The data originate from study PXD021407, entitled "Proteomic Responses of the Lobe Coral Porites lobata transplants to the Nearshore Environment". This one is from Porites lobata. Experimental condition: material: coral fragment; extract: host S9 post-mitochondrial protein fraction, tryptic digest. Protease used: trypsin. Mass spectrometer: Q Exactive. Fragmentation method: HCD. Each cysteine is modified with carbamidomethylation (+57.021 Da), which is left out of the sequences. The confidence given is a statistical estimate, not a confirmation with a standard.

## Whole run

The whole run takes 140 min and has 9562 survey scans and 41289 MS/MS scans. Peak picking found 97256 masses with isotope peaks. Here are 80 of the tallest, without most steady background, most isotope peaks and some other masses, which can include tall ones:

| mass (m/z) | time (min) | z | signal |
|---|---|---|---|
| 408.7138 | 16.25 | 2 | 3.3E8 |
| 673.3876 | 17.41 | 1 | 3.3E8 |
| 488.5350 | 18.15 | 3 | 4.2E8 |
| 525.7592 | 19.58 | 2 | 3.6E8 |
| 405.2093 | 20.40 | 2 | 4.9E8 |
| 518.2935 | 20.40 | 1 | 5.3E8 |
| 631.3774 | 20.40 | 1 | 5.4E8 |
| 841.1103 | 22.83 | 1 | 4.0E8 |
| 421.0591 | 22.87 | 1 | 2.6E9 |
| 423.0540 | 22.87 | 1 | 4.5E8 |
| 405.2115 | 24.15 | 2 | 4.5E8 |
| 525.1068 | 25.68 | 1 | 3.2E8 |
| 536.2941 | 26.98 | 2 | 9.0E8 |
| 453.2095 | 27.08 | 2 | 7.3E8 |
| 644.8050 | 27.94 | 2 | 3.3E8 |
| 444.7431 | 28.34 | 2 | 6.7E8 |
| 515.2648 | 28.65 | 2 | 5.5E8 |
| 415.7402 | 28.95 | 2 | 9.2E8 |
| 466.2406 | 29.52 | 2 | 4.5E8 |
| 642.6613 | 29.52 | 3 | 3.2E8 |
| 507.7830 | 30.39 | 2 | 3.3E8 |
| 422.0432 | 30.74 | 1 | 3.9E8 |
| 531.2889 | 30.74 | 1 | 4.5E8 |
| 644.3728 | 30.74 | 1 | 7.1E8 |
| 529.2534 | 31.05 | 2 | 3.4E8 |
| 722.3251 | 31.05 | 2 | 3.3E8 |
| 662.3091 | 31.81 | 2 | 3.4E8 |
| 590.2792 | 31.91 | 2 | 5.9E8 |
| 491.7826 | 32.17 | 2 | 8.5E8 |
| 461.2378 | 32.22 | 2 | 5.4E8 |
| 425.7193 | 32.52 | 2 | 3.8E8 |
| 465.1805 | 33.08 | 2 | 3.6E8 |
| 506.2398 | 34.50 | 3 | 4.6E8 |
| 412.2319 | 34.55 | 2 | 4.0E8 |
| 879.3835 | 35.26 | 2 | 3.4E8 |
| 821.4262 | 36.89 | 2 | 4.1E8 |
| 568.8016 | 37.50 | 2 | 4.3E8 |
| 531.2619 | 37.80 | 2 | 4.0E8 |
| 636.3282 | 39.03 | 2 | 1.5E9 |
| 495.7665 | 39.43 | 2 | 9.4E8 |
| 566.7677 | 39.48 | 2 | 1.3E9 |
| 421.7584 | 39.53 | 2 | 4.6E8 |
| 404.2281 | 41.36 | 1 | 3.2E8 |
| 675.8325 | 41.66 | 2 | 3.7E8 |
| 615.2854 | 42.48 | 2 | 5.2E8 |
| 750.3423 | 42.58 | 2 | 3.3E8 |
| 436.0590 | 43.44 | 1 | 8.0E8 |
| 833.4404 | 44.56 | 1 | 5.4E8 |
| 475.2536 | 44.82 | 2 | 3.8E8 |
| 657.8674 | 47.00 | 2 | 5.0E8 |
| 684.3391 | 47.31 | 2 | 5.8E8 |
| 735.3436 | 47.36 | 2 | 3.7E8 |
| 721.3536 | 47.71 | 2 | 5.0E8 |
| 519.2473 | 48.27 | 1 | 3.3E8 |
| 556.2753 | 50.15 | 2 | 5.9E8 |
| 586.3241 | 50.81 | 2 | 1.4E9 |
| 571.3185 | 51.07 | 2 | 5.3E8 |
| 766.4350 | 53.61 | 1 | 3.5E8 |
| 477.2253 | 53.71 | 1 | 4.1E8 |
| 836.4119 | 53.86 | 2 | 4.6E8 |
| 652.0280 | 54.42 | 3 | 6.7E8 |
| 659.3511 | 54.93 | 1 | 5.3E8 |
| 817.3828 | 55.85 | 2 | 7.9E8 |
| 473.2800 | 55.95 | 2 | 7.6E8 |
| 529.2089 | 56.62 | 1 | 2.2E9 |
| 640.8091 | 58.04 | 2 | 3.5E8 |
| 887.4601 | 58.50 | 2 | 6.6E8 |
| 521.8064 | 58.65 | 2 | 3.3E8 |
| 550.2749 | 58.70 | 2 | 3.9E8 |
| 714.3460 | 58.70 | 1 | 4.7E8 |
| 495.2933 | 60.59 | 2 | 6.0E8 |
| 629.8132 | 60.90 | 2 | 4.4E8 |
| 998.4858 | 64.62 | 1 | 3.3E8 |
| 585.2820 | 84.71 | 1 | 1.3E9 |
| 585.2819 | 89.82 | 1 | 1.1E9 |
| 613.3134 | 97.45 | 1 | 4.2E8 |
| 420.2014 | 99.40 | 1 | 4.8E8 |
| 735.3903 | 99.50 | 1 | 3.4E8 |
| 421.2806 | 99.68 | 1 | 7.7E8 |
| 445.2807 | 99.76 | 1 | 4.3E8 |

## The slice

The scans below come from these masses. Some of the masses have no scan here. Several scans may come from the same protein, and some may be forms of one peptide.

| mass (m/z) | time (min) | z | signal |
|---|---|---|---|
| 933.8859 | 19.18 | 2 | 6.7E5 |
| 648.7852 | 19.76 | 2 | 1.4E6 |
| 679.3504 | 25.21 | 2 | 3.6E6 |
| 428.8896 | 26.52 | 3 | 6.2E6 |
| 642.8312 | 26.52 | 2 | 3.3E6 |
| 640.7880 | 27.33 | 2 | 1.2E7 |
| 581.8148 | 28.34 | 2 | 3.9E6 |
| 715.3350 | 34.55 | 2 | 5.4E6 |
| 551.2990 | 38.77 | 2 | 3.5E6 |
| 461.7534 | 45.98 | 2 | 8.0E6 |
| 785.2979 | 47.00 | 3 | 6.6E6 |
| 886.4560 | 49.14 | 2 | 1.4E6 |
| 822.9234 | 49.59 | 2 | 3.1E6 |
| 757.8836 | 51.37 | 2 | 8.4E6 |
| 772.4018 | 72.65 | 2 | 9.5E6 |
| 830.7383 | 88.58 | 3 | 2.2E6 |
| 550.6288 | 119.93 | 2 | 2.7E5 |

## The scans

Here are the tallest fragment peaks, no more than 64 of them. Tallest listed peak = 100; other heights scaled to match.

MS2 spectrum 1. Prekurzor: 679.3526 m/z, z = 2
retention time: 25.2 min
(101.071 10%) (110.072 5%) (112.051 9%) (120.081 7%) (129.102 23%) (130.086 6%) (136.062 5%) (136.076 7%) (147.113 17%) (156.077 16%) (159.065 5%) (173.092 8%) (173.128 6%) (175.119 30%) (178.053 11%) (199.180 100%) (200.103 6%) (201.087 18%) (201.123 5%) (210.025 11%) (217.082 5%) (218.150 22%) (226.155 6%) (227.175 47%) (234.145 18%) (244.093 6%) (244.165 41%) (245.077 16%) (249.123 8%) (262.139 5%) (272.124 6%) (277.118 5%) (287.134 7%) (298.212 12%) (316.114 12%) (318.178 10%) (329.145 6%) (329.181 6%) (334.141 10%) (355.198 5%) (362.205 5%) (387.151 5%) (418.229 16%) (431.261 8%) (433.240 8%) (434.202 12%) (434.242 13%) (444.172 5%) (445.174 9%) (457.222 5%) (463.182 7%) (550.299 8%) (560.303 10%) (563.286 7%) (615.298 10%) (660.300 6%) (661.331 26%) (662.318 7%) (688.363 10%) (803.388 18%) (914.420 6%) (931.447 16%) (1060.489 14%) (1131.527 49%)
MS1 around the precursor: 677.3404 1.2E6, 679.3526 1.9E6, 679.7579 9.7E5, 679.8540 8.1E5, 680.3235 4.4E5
First choice: LIAEQDQSTQPK
ID confidence: 0.99
Peak labels:
  101.071 immonium Q
  129.102 y1-H2O
  130.086 y1-NH3
  147.113 y1
  173.092 internal AE-CO
  199.180 a2
  201.087 internal AE
  226.155 y2-H2O
  227.175 b2
  244.093 internal QD
  244.165 y2
  298.212 b3
  329.145 internal AEQ
  355.198 y3-NH3
  444.172 internal AEQD
  457.222 y8-H2O++
  560.303 y5
  688.363 y6
  803.388 y7
  914.420 y8-NH3
  931.447 y8
  1060.489 y9
  1131.527 y10

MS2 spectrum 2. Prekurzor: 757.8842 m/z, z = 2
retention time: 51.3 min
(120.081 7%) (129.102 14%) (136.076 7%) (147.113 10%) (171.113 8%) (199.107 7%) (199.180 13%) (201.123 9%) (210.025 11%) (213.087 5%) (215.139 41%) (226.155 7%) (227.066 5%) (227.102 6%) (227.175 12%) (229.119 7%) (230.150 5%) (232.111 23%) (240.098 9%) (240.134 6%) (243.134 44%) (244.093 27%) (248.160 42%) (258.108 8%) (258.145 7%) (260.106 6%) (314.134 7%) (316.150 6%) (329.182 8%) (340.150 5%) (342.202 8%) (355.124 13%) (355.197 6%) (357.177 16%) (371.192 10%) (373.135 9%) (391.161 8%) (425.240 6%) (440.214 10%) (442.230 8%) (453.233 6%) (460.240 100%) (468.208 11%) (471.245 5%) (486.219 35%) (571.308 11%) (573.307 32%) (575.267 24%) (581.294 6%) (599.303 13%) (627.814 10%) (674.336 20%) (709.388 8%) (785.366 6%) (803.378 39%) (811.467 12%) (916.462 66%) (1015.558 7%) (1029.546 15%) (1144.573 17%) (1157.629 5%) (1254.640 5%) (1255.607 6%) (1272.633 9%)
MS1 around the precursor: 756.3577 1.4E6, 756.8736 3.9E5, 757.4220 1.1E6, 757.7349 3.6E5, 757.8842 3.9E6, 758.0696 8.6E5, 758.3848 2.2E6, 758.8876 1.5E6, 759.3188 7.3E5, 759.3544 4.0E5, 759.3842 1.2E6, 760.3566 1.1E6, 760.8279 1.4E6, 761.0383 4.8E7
First choice: IEQDIIEVDPDTK
ID confidence: 0.99
Peak labels:
  129.102 y1-H2O
  147.113 y1
  199.180 internal II-CO
  201.123 internal DI-CO
  213.087 internal DP
  215.139 a2
  227.175 internal II
  229.119 internal DI
  230.150 y2-H2O
  240.098 internal EQ-H2O
  243.134 b2
  244.093 internal QD
  248.160 y2
  258.108 internal EQ
  314.134 internal PDT
  342.202 internal DII
  355.124 internal EQD-H2O
  357.177 internal QDI
  371.192 b3
  373.135 internal EQD
  442.230 y4-H2O
  460.240 y4
  468.208 b4-H2O
  471.245 internal DIIE
  486.219 b4
  571.308 a5
  575.267 y5
  581.294 b5-H2O
  599.303 b5
  627.814 y11-H2O++
  674.336 y6
  785.366 y7-H2O
  803.378 y7
  916.462 y8
  1029.546 y9
  1144.573 y10
  1255.607 y11-NH3
  1272.633 y11

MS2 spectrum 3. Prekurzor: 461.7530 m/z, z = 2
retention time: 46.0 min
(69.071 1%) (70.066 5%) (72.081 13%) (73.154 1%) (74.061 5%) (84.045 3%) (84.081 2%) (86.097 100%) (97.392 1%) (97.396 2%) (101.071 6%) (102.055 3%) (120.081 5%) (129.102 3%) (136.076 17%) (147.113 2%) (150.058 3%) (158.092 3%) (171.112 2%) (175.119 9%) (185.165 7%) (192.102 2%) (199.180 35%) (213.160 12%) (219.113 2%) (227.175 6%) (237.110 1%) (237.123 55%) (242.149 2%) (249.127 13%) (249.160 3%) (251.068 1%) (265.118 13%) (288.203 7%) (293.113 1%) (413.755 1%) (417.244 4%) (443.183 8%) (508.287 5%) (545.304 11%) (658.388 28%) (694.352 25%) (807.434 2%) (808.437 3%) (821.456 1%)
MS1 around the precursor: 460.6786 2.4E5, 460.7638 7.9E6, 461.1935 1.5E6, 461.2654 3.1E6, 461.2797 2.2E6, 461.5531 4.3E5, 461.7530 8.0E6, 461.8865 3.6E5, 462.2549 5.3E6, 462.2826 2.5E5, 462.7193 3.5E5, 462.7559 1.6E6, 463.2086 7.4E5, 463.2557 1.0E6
First choice: TYLQELR
ID confidence: 0.99
Peak labels:
  74.061 a1
  84.045 immonium E-H2O
  86.097 immonium L/I
  101.071 immonium Q
  102.055 immonium E
  136.076 immonium Y
  158.092 y1-NH3
  175.119 y1
  237.123 a2
  242.149 internal LQ
  265.118 b2
  288.203 y2
  417.244 y3
  545.304 y4
  658.388 y5
  821.456 y6

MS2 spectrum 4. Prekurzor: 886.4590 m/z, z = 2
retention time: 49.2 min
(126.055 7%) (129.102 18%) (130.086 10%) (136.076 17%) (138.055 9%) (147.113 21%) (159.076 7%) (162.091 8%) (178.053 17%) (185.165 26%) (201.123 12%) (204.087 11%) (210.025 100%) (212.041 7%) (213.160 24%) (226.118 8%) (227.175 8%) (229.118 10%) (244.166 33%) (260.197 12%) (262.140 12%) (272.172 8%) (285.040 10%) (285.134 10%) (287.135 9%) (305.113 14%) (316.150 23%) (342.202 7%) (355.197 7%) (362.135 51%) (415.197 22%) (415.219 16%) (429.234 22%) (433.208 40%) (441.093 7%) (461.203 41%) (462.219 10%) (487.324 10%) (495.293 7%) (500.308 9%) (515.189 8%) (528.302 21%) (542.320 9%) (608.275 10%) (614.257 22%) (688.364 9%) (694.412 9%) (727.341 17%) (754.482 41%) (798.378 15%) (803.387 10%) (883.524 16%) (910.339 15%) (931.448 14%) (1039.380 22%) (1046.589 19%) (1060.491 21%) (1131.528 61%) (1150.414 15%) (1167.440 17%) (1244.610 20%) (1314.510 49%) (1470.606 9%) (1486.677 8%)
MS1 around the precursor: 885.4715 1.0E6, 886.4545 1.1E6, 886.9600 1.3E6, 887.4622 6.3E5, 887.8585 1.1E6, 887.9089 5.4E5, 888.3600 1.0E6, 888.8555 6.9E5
Relative to scan 1, this peptide measures about 414.21 Da heavier. Recurring here: that scan's y1, y2, y6, y7, y8, y9 and y10.
First choice: LVSDLIAEQDQSTQPK
ID confidence: 0.99
Peak labels:
  129.102 y1-H2O
  130.086 y1-NH3
  147.113 y1
  185.165 a2
  213.160 b2
  244.166 y2
  316.150 internal SDL
  342.202 internal DLI
  355.197 y3-NH3
  415.219 b4
  429.234 internal SDLI
  500.308 a5
  528.302 b5
  688.364 y6
  694.412 b7-H2O
  803.387 y7
  931.448 y8
  1060.491 y9
  1131.528 y10
  1244.610 y11

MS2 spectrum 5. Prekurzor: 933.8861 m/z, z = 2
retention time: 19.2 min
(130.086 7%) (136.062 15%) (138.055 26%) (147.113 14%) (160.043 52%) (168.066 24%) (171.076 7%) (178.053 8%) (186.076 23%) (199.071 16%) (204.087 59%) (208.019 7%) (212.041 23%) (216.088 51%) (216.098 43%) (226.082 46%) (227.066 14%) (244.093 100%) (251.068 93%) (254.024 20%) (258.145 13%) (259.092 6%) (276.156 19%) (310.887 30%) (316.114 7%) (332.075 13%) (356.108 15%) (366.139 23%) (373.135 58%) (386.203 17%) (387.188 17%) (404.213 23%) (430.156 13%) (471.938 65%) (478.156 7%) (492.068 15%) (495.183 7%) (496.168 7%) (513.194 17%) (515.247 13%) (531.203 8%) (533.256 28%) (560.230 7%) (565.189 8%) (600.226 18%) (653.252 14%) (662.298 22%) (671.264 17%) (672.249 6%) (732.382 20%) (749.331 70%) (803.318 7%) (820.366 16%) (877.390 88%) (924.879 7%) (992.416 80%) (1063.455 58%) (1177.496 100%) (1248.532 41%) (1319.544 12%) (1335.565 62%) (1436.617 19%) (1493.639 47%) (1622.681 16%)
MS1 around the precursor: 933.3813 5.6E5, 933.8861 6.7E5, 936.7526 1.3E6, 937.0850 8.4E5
First choice: NEEGTSANADGASEEQEK at M+1
ID confidence: 0.99
Peak labels:
  130.086 y1-NH3
  147.113 y1
  216.098 a2
  226.082 b2-H2O
  227.066 b2-NH3
  244.093 b2
  258.145 y2-H2O
  259.092 internal EE
  276.156 y2
  316.114 internal EEG
  356.108 b3-NH3
  373.135 b3
  386.203 y3-H2O
  387.188 y3-NH3
  404.213 y3
  430.156 b4
  513.194 b5-H2O
  515.247 y4-H2O
  531.203 b5
  533.256 y4
  600.226 b6-H2O
  662.298 y5
  671.264 b7-H2O
  672.249 b7-NH3
  749.331 y6
  803.318 b8
  820.366 y7
  877.390 y8
  924.879 precursor-NH3++
  992.416 y9
  1063.455 y10
  1177.496 y11
  1248.532 y12
  1335.565 y13
  1436.617 y14
  1493.639 y15
  1622.681 y16

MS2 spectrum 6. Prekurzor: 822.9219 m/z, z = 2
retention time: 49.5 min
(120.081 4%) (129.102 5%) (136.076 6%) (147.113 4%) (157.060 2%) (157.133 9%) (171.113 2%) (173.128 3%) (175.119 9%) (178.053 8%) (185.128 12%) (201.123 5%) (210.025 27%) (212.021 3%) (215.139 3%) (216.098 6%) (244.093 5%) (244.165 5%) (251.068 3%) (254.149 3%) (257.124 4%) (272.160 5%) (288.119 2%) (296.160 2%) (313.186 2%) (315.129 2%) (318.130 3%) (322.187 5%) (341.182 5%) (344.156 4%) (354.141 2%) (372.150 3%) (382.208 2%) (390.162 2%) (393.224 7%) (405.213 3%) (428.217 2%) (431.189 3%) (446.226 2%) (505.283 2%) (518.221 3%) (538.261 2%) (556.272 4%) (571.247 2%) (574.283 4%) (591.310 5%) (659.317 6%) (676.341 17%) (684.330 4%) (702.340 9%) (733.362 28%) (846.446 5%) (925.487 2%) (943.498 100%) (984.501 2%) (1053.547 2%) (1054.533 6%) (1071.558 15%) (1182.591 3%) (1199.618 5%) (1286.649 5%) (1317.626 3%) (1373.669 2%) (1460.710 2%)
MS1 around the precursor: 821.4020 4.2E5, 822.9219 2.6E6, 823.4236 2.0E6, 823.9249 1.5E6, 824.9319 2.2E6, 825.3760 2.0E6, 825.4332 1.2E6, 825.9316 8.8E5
First choice: ALSSSQQPLGPGEAFR
ID confidence: 0.99
Peak labels:
  120.081 immonium F
  157.133 a2
  171.113 internal LG
  173.128 internal LS-CO
  175.119 y1
  185.128 b2
  201.123 internal LS
  216.098 internal SQ
  244.165 a3
  254.149 b3-H2O
  257.124 internal QQ
  272.160 b3
  322.187 y2
  341.182 b4-H2O
  344.156 internal SQQ
  390.162 internal SSSQ
  393.224 y3
  428.217 b5-H2O
  431.189 internal SSQQ
  446.226 b5
  556.272 b6-H2O
  574.283 b6
  591.310 y11-H2O++
  659.317 y6-NH3
  676.341 y6
  684.330 b7-H2O
  702.340 b7
  733.362 y7
  846.446 y8
  925.487 y9-H2O
  943.498 y9
  1053.547 y10-H2O
  1054.533 y10-NH3
  1071.558 y10
  1182.591 y11-NH3
  1199.618 y11
  1286.649 y12
  1373.669 y13
  1460.710 y14

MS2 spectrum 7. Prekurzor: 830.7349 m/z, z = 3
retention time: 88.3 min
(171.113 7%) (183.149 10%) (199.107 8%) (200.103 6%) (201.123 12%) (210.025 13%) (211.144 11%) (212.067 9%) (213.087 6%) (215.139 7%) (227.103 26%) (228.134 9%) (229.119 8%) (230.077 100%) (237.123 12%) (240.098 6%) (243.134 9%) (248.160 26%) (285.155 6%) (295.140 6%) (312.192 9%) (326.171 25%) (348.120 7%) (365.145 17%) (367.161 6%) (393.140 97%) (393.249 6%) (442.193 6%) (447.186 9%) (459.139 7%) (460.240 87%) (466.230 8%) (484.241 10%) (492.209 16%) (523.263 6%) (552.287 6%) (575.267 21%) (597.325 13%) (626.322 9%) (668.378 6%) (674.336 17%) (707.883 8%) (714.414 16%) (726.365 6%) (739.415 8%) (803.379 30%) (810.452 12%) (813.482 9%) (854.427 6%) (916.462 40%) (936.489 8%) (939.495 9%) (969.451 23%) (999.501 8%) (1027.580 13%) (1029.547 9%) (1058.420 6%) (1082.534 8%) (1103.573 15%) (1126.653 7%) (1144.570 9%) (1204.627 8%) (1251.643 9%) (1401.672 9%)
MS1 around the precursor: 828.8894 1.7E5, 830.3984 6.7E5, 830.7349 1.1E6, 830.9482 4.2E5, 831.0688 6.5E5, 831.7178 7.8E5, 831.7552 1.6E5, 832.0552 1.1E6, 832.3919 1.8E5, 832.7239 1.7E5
First choice: DNYVPEVSAIEQDIIEVDPDTK at M+1
ID confidence: 0.99
Peak labels:
  199.107 internal PE-CO
  201.123 internal EV-CO
  212.067 b2-H2O
  213.087 internal DP
  215.139 internal IE-CO
  227.103 internal PE
  229.119 internal EV
  230.077 b2
  243.134 internal IE
  248.160 y2
  326.171 internal VPE
  365.145 a3
  393.140 b3
  460.240 y4
  484.241 internal PEVSA
  492.209 b4
  575.267 y5
  597.325 internal PEVSAI
  674.336 y6
  803.379 y7
  916.462 y8
  999.501 y18++
  1029.547 y9
  1144.570 y10
  1401.672 y12

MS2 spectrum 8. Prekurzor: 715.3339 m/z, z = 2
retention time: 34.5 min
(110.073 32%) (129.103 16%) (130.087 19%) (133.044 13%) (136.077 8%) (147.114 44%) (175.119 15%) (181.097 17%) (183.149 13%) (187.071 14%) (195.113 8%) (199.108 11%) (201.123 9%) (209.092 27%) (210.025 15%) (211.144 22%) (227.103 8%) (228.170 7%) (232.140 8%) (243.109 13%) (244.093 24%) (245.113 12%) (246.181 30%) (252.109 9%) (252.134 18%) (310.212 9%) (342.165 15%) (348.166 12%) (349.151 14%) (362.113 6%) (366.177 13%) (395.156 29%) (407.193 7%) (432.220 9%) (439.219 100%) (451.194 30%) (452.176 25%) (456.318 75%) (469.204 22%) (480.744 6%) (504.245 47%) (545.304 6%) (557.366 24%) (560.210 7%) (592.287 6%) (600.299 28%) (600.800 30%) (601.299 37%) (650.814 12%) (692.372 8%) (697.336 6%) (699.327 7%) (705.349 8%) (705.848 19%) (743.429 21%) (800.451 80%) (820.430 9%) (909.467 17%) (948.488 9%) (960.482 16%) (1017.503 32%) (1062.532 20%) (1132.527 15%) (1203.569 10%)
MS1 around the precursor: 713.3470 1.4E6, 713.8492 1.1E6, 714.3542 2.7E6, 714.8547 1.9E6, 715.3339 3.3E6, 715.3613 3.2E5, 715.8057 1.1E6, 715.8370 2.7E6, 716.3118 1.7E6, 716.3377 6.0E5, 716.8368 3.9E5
First choice: EPADGCGGETPLVK
ID confidence: 0.99
Peak labels:
  129.103 y1-H2O
  130.087 y1-NH3
  133.044 immonium C(cam)
  147.114 y1
  199.108 a2
  209.092 b2-H2O
  227.103 b2
  228.170 y2-H2O
  244.093 internal ADG
  246.181 y2
  310.212 internal PLV
  395.156 b4-H2O
  452.176 b5-H2O
  456.318 y4
  480.744 y9++
  557.366 y5
  650.814 y13++
  743.429 y7
  800.451 y8
  960.482 y9
  1017.503 y10
  1132.527 y11
  1203.569 y12

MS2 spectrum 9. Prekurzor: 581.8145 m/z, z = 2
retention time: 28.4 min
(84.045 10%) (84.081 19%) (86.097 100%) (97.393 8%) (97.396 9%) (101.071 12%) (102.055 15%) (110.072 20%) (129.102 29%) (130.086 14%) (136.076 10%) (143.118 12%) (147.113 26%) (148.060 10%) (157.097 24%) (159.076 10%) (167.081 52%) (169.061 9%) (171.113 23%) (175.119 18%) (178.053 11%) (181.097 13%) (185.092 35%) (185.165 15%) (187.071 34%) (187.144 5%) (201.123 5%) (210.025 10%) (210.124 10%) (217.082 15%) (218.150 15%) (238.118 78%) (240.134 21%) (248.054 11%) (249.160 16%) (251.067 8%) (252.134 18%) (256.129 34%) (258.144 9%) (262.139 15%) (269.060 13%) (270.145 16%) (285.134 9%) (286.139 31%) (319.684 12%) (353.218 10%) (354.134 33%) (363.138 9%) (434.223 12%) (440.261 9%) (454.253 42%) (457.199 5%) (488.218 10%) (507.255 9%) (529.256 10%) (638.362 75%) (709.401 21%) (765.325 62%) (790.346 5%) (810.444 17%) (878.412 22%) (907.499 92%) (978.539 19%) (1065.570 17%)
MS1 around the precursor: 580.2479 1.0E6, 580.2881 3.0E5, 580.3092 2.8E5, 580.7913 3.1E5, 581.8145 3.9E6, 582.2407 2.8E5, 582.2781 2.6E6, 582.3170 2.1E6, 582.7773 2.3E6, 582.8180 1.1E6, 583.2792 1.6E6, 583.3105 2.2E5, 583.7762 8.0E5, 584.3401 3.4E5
First choice: PSAPTAPTPAPR
ID confidence: 0.99
Peak labels:
  157.097 a2
  159.076 internal SA
  167.081 b2-H2O
  175.119 y1
  185.092 b2
  238.118 b3-H2O
  252.134 internal APT-H2O
  256.129 b3
  270.145 internal APT
  319.684 y6++
  440.261 y4
  454.253 y9++
  507.255 b6-H2O
  638.362 y6
  709.401 y7
  810.444 y8
  907.499 y9
  978.539 y10
  1065.570 y11

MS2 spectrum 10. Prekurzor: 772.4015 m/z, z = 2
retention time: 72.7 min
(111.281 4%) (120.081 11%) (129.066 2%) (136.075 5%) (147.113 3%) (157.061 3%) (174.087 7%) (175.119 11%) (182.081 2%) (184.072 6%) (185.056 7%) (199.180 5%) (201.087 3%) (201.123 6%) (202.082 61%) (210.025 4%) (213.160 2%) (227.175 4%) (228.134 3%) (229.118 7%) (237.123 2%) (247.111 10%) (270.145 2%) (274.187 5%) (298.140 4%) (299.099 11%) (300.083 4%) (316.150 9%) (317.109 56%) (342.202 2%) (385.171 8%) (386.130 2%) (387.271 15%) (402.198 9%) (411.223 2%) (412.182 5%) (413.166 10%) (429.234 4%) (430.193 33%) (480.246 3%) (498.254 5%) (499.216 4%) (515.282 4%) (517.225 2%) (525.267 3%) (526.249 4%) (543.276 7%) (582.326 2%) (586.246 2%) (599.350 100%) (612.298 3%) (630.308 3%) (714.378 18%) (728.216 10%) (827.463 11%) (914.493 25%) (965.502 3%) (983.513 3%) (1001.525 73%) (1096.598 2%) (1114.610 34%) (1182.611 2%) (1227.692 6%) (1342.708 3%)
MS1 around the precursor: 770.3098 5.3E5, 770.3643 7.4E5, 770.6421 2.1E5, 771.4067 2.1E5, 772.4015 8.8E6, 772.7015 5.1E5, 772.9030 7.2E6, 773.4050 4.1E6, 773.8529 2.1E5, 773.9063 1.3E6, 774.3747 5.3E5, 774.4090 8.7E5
First choice: NSDLLSSLDPDIVR
ID confidence: 0.99
Peak labels:
  174.087 a2
  175.119 y1
  184.072 b2-H2O
  185.056 b2-NH3
  199.180 internal LL-CO
  201.123 internal LS
  202.082 b2
  213.160 internal IV
  227.175 internal LL
  229.118 internal DL
  274.187 y2
  298.140 internal SDL-H2O
  299.099 b3-H2O
  300.083 b3-NH3
  316.150 internal SDL
  317.109 b3
  342.202 internal DLL
  387.271 y3
  402.198 a4
  412.182 b4-H2O
  413.166 b4-NH3
  429.234 internal SDLL
  430.193 b4
  515.282 a5
  525.267 b5-H2O
  526.249 b5-NH3
  543.276 b5
  582.326 y5-NH3
  599.350 y5
  612.298 b6-H2O
  630.308 b6
  714.378 y6
  827.463 y7
  914.493 y8
  983.513 y9-H2O
  1001.525 y9
  1096.598 y10-H2O
  1114.610 y10
  1227.692 y11

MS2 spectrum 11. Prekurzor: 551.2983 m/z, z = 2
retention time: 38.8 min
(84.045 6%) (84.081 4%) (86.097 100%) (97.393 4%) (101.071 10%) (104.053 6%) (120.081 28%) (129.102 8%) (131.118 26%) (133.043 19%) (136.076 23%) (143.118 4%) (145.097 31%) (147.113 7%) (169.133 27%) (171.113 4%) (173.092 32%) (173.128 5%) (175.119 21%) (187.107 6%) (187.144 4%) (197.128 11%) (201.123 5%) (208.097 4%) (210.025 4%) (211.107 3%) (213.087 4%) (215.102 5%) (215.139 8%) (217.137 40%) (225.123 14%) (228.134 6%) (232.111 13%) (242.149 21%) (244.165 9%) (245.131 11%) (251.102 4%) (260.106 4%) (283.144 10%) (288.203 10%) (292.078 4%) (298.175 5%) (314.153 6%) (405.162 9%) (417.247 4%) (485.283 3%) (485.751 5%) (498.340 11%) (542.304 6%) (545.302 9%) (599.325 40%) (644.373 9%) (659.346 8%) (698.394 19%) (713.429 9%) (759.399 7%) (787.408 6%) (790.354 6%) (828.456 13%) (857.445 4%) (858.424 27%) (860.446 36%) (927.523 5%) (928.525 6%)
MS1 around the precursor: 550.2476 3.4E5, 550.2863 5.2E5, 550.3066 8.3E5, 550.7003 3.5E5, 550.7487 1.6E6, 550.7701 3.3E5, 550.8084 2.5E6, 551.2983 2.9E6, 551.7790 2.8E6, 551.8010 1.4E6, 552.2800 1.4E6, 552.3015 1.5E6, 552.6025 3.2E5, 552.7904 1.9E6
First choice: LQTDVQELR
ID confidence: 0.99
Peak labels:
  84.045 immonium E-H2O
  86.097 immonium L/I
  101.071 immonium Q
  175.119 y1
  225.123 b2-NH3
  242.149 b2
  288.203 y2
  417.247 y3
  485.751 y8-H2O++
  545.302 y4
  644.373 y5
  759.399 y6
  860.446 y7
Likely interfering peptide: IMCVGGPNVR (2+), giving b2 245.131, b3 405.162, y4 485.283, y5 542.304, y6 599.325, y7 698.394, y8 858.424

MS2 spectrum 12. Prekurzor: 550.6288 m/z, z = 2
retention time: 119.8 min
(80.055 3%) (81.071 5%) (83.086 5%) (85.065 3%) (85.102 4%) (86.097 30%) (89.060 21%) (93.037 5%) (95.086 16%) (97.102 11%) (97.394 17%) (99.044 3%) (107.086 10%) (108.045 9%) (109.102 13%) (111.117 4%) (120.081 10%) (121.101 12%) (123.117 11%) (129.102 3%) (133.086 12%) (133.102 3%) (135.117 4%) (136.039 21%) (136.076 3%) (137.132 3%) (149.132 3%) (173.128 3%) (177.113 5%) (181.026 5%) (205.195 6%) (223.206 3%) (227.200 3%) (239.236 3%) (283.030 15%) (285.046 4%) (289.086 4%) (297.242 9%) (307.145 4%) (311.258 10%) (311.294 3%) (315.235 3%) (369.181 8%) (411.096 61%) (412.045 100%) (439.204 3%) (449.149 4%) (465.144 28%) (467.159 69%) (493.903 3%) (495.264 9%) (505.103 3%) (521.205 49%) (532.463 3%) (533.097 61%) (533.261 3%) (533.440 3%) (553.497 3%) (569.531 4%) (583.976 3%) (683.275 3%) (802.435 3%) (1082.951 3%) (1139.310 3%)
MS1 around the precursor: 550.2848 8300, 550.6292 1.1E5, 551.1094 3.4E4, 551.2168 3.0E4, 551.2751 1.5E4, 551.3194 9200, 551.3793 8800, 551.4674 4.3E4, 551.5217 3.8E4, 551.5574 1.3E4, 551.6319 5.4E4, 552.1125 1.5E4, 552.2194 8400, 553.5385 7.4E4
First choice: unassigned

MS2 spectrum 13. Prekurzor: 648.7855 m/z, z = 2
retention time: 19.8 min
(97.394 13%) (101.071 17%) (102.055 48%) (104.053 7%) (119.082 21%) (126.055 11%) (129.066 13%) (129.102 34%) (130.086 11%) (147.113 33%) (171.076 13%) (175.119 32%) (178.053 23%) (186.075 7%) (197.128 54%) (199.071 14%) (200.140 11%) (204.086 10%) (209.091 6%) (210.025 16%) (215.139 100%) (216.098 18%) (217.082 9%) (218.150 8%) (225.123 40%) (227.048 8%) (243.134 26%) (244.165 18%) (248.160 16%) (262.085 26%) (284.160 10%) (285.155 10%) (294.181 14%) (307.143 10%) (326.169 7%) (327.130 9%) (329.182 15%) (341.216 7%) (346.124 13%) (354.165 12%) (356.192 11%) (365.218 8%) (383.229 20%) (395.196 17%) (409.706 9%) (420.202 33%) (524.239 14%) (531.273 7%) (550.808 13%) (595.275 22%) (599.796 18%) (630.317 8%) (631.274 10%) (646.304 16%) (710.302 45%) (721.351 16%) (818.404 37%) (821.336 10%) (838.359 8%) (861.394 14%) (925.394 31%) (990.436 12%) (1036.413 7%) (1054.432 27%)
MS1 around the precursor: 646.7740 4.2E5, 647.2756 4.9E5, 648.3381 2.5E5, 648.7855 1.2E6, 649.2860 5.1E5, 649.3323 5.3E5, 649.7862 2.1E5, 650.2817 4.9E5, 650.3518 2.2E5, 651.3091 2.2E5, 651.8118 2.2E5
First choice: EIESQDAEM[Oxidation]TK
ID confidence: 0.99
Peak labels:
  101.071 immonium Q
  102.055 a1
  104.053 immonium M
  129.102 y1-H2O
  130.086 y1-NH3
  147.113 y1
  199.071 internal ES-H2O
  215.139 a2
  216.098 internal SQ
  217.082 internal ES
  225.123 b2-H2O
  243.134 b2
  248.160 y2
  354.165 b3-H2O
  395.196 y3
  524.239 y4
  531.273 y5-CH4SO
  595.275 y5
  646.304 y6-CH4SO
  710.302 y6
  821.336 y7-NH3
  838.359 y7
  861.394 y8-CH4SO
  925.394 y8
  990.436 y9-CH4SO
  1054.432 y9

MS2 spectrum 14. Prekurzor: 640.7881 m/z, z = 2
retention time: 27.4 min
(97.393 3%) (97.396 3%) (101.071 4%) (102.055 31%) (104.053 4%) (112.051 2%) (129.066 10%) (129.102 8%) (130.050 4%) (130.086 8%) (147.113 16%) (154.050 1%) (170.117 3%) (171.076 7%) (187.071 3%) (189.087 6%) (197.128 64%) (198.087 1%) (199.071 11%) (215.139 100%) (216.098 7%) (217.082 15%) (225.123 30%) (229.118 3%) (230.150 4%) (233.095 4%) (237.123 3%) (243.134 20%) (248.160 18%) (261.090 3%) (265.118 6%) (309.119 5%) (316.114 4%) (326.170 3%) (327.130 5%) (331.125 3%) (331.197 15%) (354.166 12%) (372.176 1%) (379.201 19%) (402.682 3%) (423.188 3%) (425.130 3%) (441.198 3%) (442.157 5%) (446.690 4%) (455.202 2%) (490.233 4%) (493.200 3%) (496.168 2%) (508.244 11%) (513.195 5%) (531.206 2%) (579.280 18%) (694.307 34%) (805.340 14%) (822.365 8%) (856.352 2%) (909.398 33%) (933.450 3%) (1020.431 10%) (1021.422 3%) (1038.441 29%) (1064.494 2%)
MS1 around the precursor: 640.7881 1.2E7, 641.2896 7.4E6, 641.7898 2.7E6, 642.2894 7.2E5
Compared with scan 13, this peptide measures about 15.99 Da lighter. Shared peaks include scan 13's b2, y1 and y2. Shifted by that mass: scan 13's y3 to 379.201, y4 to 508.244, y5 to 579.280, y6 to 694.307, y7 to 822.365.
First choice: EIESQDAEMTK
ID confidence: 0.99
Peak labels:
  101.071 immonium Q
  102.055 a1
  104.053 immonium M
  129.102 y1-H2O
  130.086 y1-NH3
  147.113 y1
  187.071 internal DA
  189.087 internal ES-CO
  198.087 internal SQ-H2O
  199.071 internal ES-H2O
  215.139 a2
  216.098 internal SQ
  217.082 internal ES
  225.123 b2-H2O
  230.150 y2-H2O
  233.095 internal MT
  243.134 b2
  248.160 y2
  261.090 internal EM
  316.114 internal DAE
  331.125 internal SQD
  354.166 b3-H2O
  372.176 b3
  379.201 y3
  402.682 y7-H2O++
  441.198 b4-H2O
  446.690 y8-NH3++
  455.202 y8++
  490.233 y4-H2O
  508.244 y4
  579.280 y5
  694.307 y6
  805.340 y7-NH3
  822.365 y7
  909.398 y8
  1020.431 y9-H2O
  1021.422 y9-NH3
  1038.441 y9

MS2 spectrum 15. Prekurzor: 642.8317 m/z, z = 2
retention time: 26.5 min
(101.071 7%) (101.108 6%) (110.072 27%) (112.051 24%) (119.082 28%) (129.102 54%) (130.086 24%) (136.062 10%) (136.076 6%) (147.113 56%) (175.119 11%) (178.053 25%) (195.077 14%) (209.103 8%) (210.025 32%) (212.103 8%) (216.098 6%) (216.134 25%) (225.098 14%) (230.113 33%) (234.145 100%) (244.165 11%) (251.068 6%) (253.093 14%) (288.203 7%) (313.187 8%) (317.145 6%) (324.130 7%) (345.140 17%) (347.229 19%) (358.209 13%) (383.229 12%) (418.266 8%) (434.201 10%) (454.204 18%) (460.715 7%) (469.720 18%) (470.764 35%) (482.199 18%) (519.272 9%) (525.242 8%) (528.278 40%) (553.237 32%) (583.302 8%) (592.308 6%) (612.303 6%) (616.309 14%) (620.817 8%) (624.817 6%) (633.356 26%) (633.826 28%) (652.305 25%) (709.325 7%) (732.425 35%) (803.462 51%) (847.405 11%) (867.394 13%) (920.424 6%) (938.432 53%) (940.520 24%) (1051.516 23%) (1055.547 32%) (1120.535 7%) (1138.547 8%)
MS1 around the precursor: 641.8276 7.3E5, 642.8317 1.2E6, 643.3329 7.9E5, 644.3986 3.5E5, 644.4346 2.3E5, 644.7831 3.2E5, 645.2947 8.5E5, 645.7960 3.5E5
First choice: TQDHAVTNALSK
ID confidence: 0.99
Peak labels:
  101.071 immonium Q
  101.108 immonium K
  110.072 immonium H
  129.102 y1-H2O
  130.086 y1-NH3
  147.113 y1
  209.103 internal HA
  212.103 b2-H2O
  216.098 internal TN
  216.134 y2-H2O
  225.098 internal DH-CO
  230.113 b2
  234.145 y2
  253.093 internal DH
  317.145 a3
  324.130 internal DHA
  345.140 b3
  347.229 y3
  418.266 y4
  434.201 b8++
  454.204 a4
  460.715 b9-H2O++
  469.720 b9++
  470.764 y9++
  482.199 b4
  519.272 y10-H2O++
  525.242 a5
  528.278 y10++
  553.237 b5
  583.302 y11-H2O++
  592.308 y11++
  633.356 y6
  633.826 precursor-H2O++
  652.305 b6
  732.425 y7
  803.462 y8
  867.394 b8
  920.424 b9-H2O
  938.432 b9
  940.520 y9
  1051.516 b10
  1055.547 y10
  1120.535 b11-H2O
  1138.547 b11

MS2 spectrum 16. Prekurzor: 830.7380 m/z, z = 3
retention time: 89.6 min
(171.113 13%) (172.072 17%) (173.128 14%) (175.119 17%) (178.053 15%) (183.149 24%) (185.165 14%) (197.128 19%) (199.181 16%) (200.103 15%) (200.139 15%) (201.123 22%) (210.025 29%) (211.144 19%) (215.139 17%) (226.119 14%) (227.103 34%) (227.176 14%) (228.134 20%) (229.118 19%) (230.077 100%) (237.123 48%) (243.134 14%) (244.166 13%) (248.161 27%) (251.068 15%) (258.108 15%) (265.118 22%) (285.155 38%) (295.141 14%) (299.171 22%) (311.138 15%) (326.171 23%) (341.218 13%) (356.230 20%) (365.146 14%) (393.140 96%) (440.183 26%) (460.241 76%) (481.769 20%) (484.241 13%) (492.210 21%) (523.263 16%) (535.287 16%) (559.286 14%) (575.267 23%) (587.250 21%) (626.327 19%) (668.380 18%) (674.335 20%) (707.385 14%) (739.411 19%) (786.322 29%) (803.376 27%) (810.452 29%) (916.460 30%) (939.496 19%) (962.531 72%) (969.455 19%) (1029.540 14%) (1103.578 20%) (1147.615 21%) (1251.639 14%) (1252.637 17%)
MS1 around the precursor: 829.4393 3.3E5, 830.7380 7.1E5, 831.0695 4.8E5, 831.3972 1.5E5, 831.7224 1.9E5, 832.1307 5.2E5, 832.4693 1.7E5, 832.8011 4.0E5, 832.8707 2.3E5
First choice: DNYVPEVSAIEQDIIEVDPDTK at M+1
ID confidence: 0.90
Peak labels:
  230.077 b2
  248.161 y2
  326.171 internal VPE
  365.146 a3
  393.140 b3
  460.241 y4
  484.241 internal PEVSA
  492.210 b4
  575.267 y5
  674.335 y6
  803.376 y7
  916.460 y8
  1029.540 y9

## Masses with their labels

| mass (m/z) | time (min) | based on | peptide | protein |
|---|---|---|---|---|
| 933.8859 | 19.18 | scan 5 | NEEGTSANADGASEEQEK at M+1 | Uncharacterized protein (A0ABN8QBB1) |
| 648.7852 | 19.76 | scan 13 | EIESQDAEM[Oxidation]TK | Uncharacterized protein (A0ABN8QBB1) |
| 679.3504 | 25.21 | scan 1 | LIAEQDQSTQPK | DZF domain-containing protein (A0ABN8NJT6) |
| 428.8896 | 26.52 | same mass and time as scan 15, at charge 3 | TQDHAVTNALSK | Uncharacterized protein (A0ABN8QBB1) |
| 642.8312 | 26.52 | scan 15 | TQDHAVTNALSK | Uncharacterized protein (A0ABN8QBB1) |
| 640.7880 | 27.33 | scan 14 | EIESQDAEMTK | Uncharacterized protein (A0ABN8QBB1) |
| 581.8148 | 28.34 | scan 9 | PSAPTAPTPAPR | IST1 homolog (A0ABN8NRA8) |
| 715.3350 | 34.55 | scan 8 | EPADGCGGETPLVK | TauD/TfdA-like domain-containing protein (A0ABN8MYE7) |
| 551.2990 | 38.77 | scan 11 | LQTDVQELR | IST1 homolog (A0ABN8NRA8) |
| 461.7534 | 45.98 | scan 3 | TYLQELR | Uncharacterized protein (A0ABN8QBB1) |
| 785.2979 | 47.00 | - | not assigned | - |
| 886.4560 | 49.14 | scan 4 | LVSDLIAEQDQSTQPK | DZF domain-containing protein (A0ABN8NJT6) |
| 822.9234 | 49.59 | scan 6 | ALSSSQQPLGPGEAFR | DZF domain-containing protein (A0ABN8NJT6) |
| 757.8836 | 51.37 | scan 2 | IEQDIIEVDPDTK | Small ribosomal subunit protein eS17 (A0ABN8NIZ5) |
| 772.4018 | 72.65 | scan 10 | NSDLLSSLDPDIVR | TauD/TfdA-like domain-containing protein (A0ABN8MYE7) |
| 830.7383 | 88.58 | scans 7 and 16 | DNYVPEVSAIEQDIIEVDPDTK at M+1 | Small ribosomal subunit protein eS17 (A0ABN8NIZ5) |
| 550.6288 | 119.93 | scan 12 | not assigned | - |

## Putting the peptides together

- Scans 1, 4 and 6: 3 peptides of DZF domain-containing protein (PLOB_00018872, A0ABN8NJT6). These scans cover residues 683-698 and 906-921 of its 993 residues.
- Scans 2, 7 and 16: 2 peptides of Small ribosomal subunit protein eS17 (PLOB_00018772, A0ABN8NIZ5). These scans cover residues 81-102 of its 138 residues.
- Scans 3, 5, 13, 14 and 15: 4 peptides of Uncharacterized protein (PLOB_00004339, A0ABN8QBB1). These scans cover residues 27-44, 90-100, 140-146 and 172-183 of its 278 residues.
- Scans 8 and 10: 2 peptides of TauD/TfdA-like domain-containing protein (PLOB_00031227, A0ABN8MYE7). These scans cover residues 142-169 of its 335 residues.
- Scans 9 and 11: 2 peptides of IST1 homolog (PLOB_00027249, A0ABN8NRA8). These scans cover residues 110-118 and 293-304 of its 355 residues.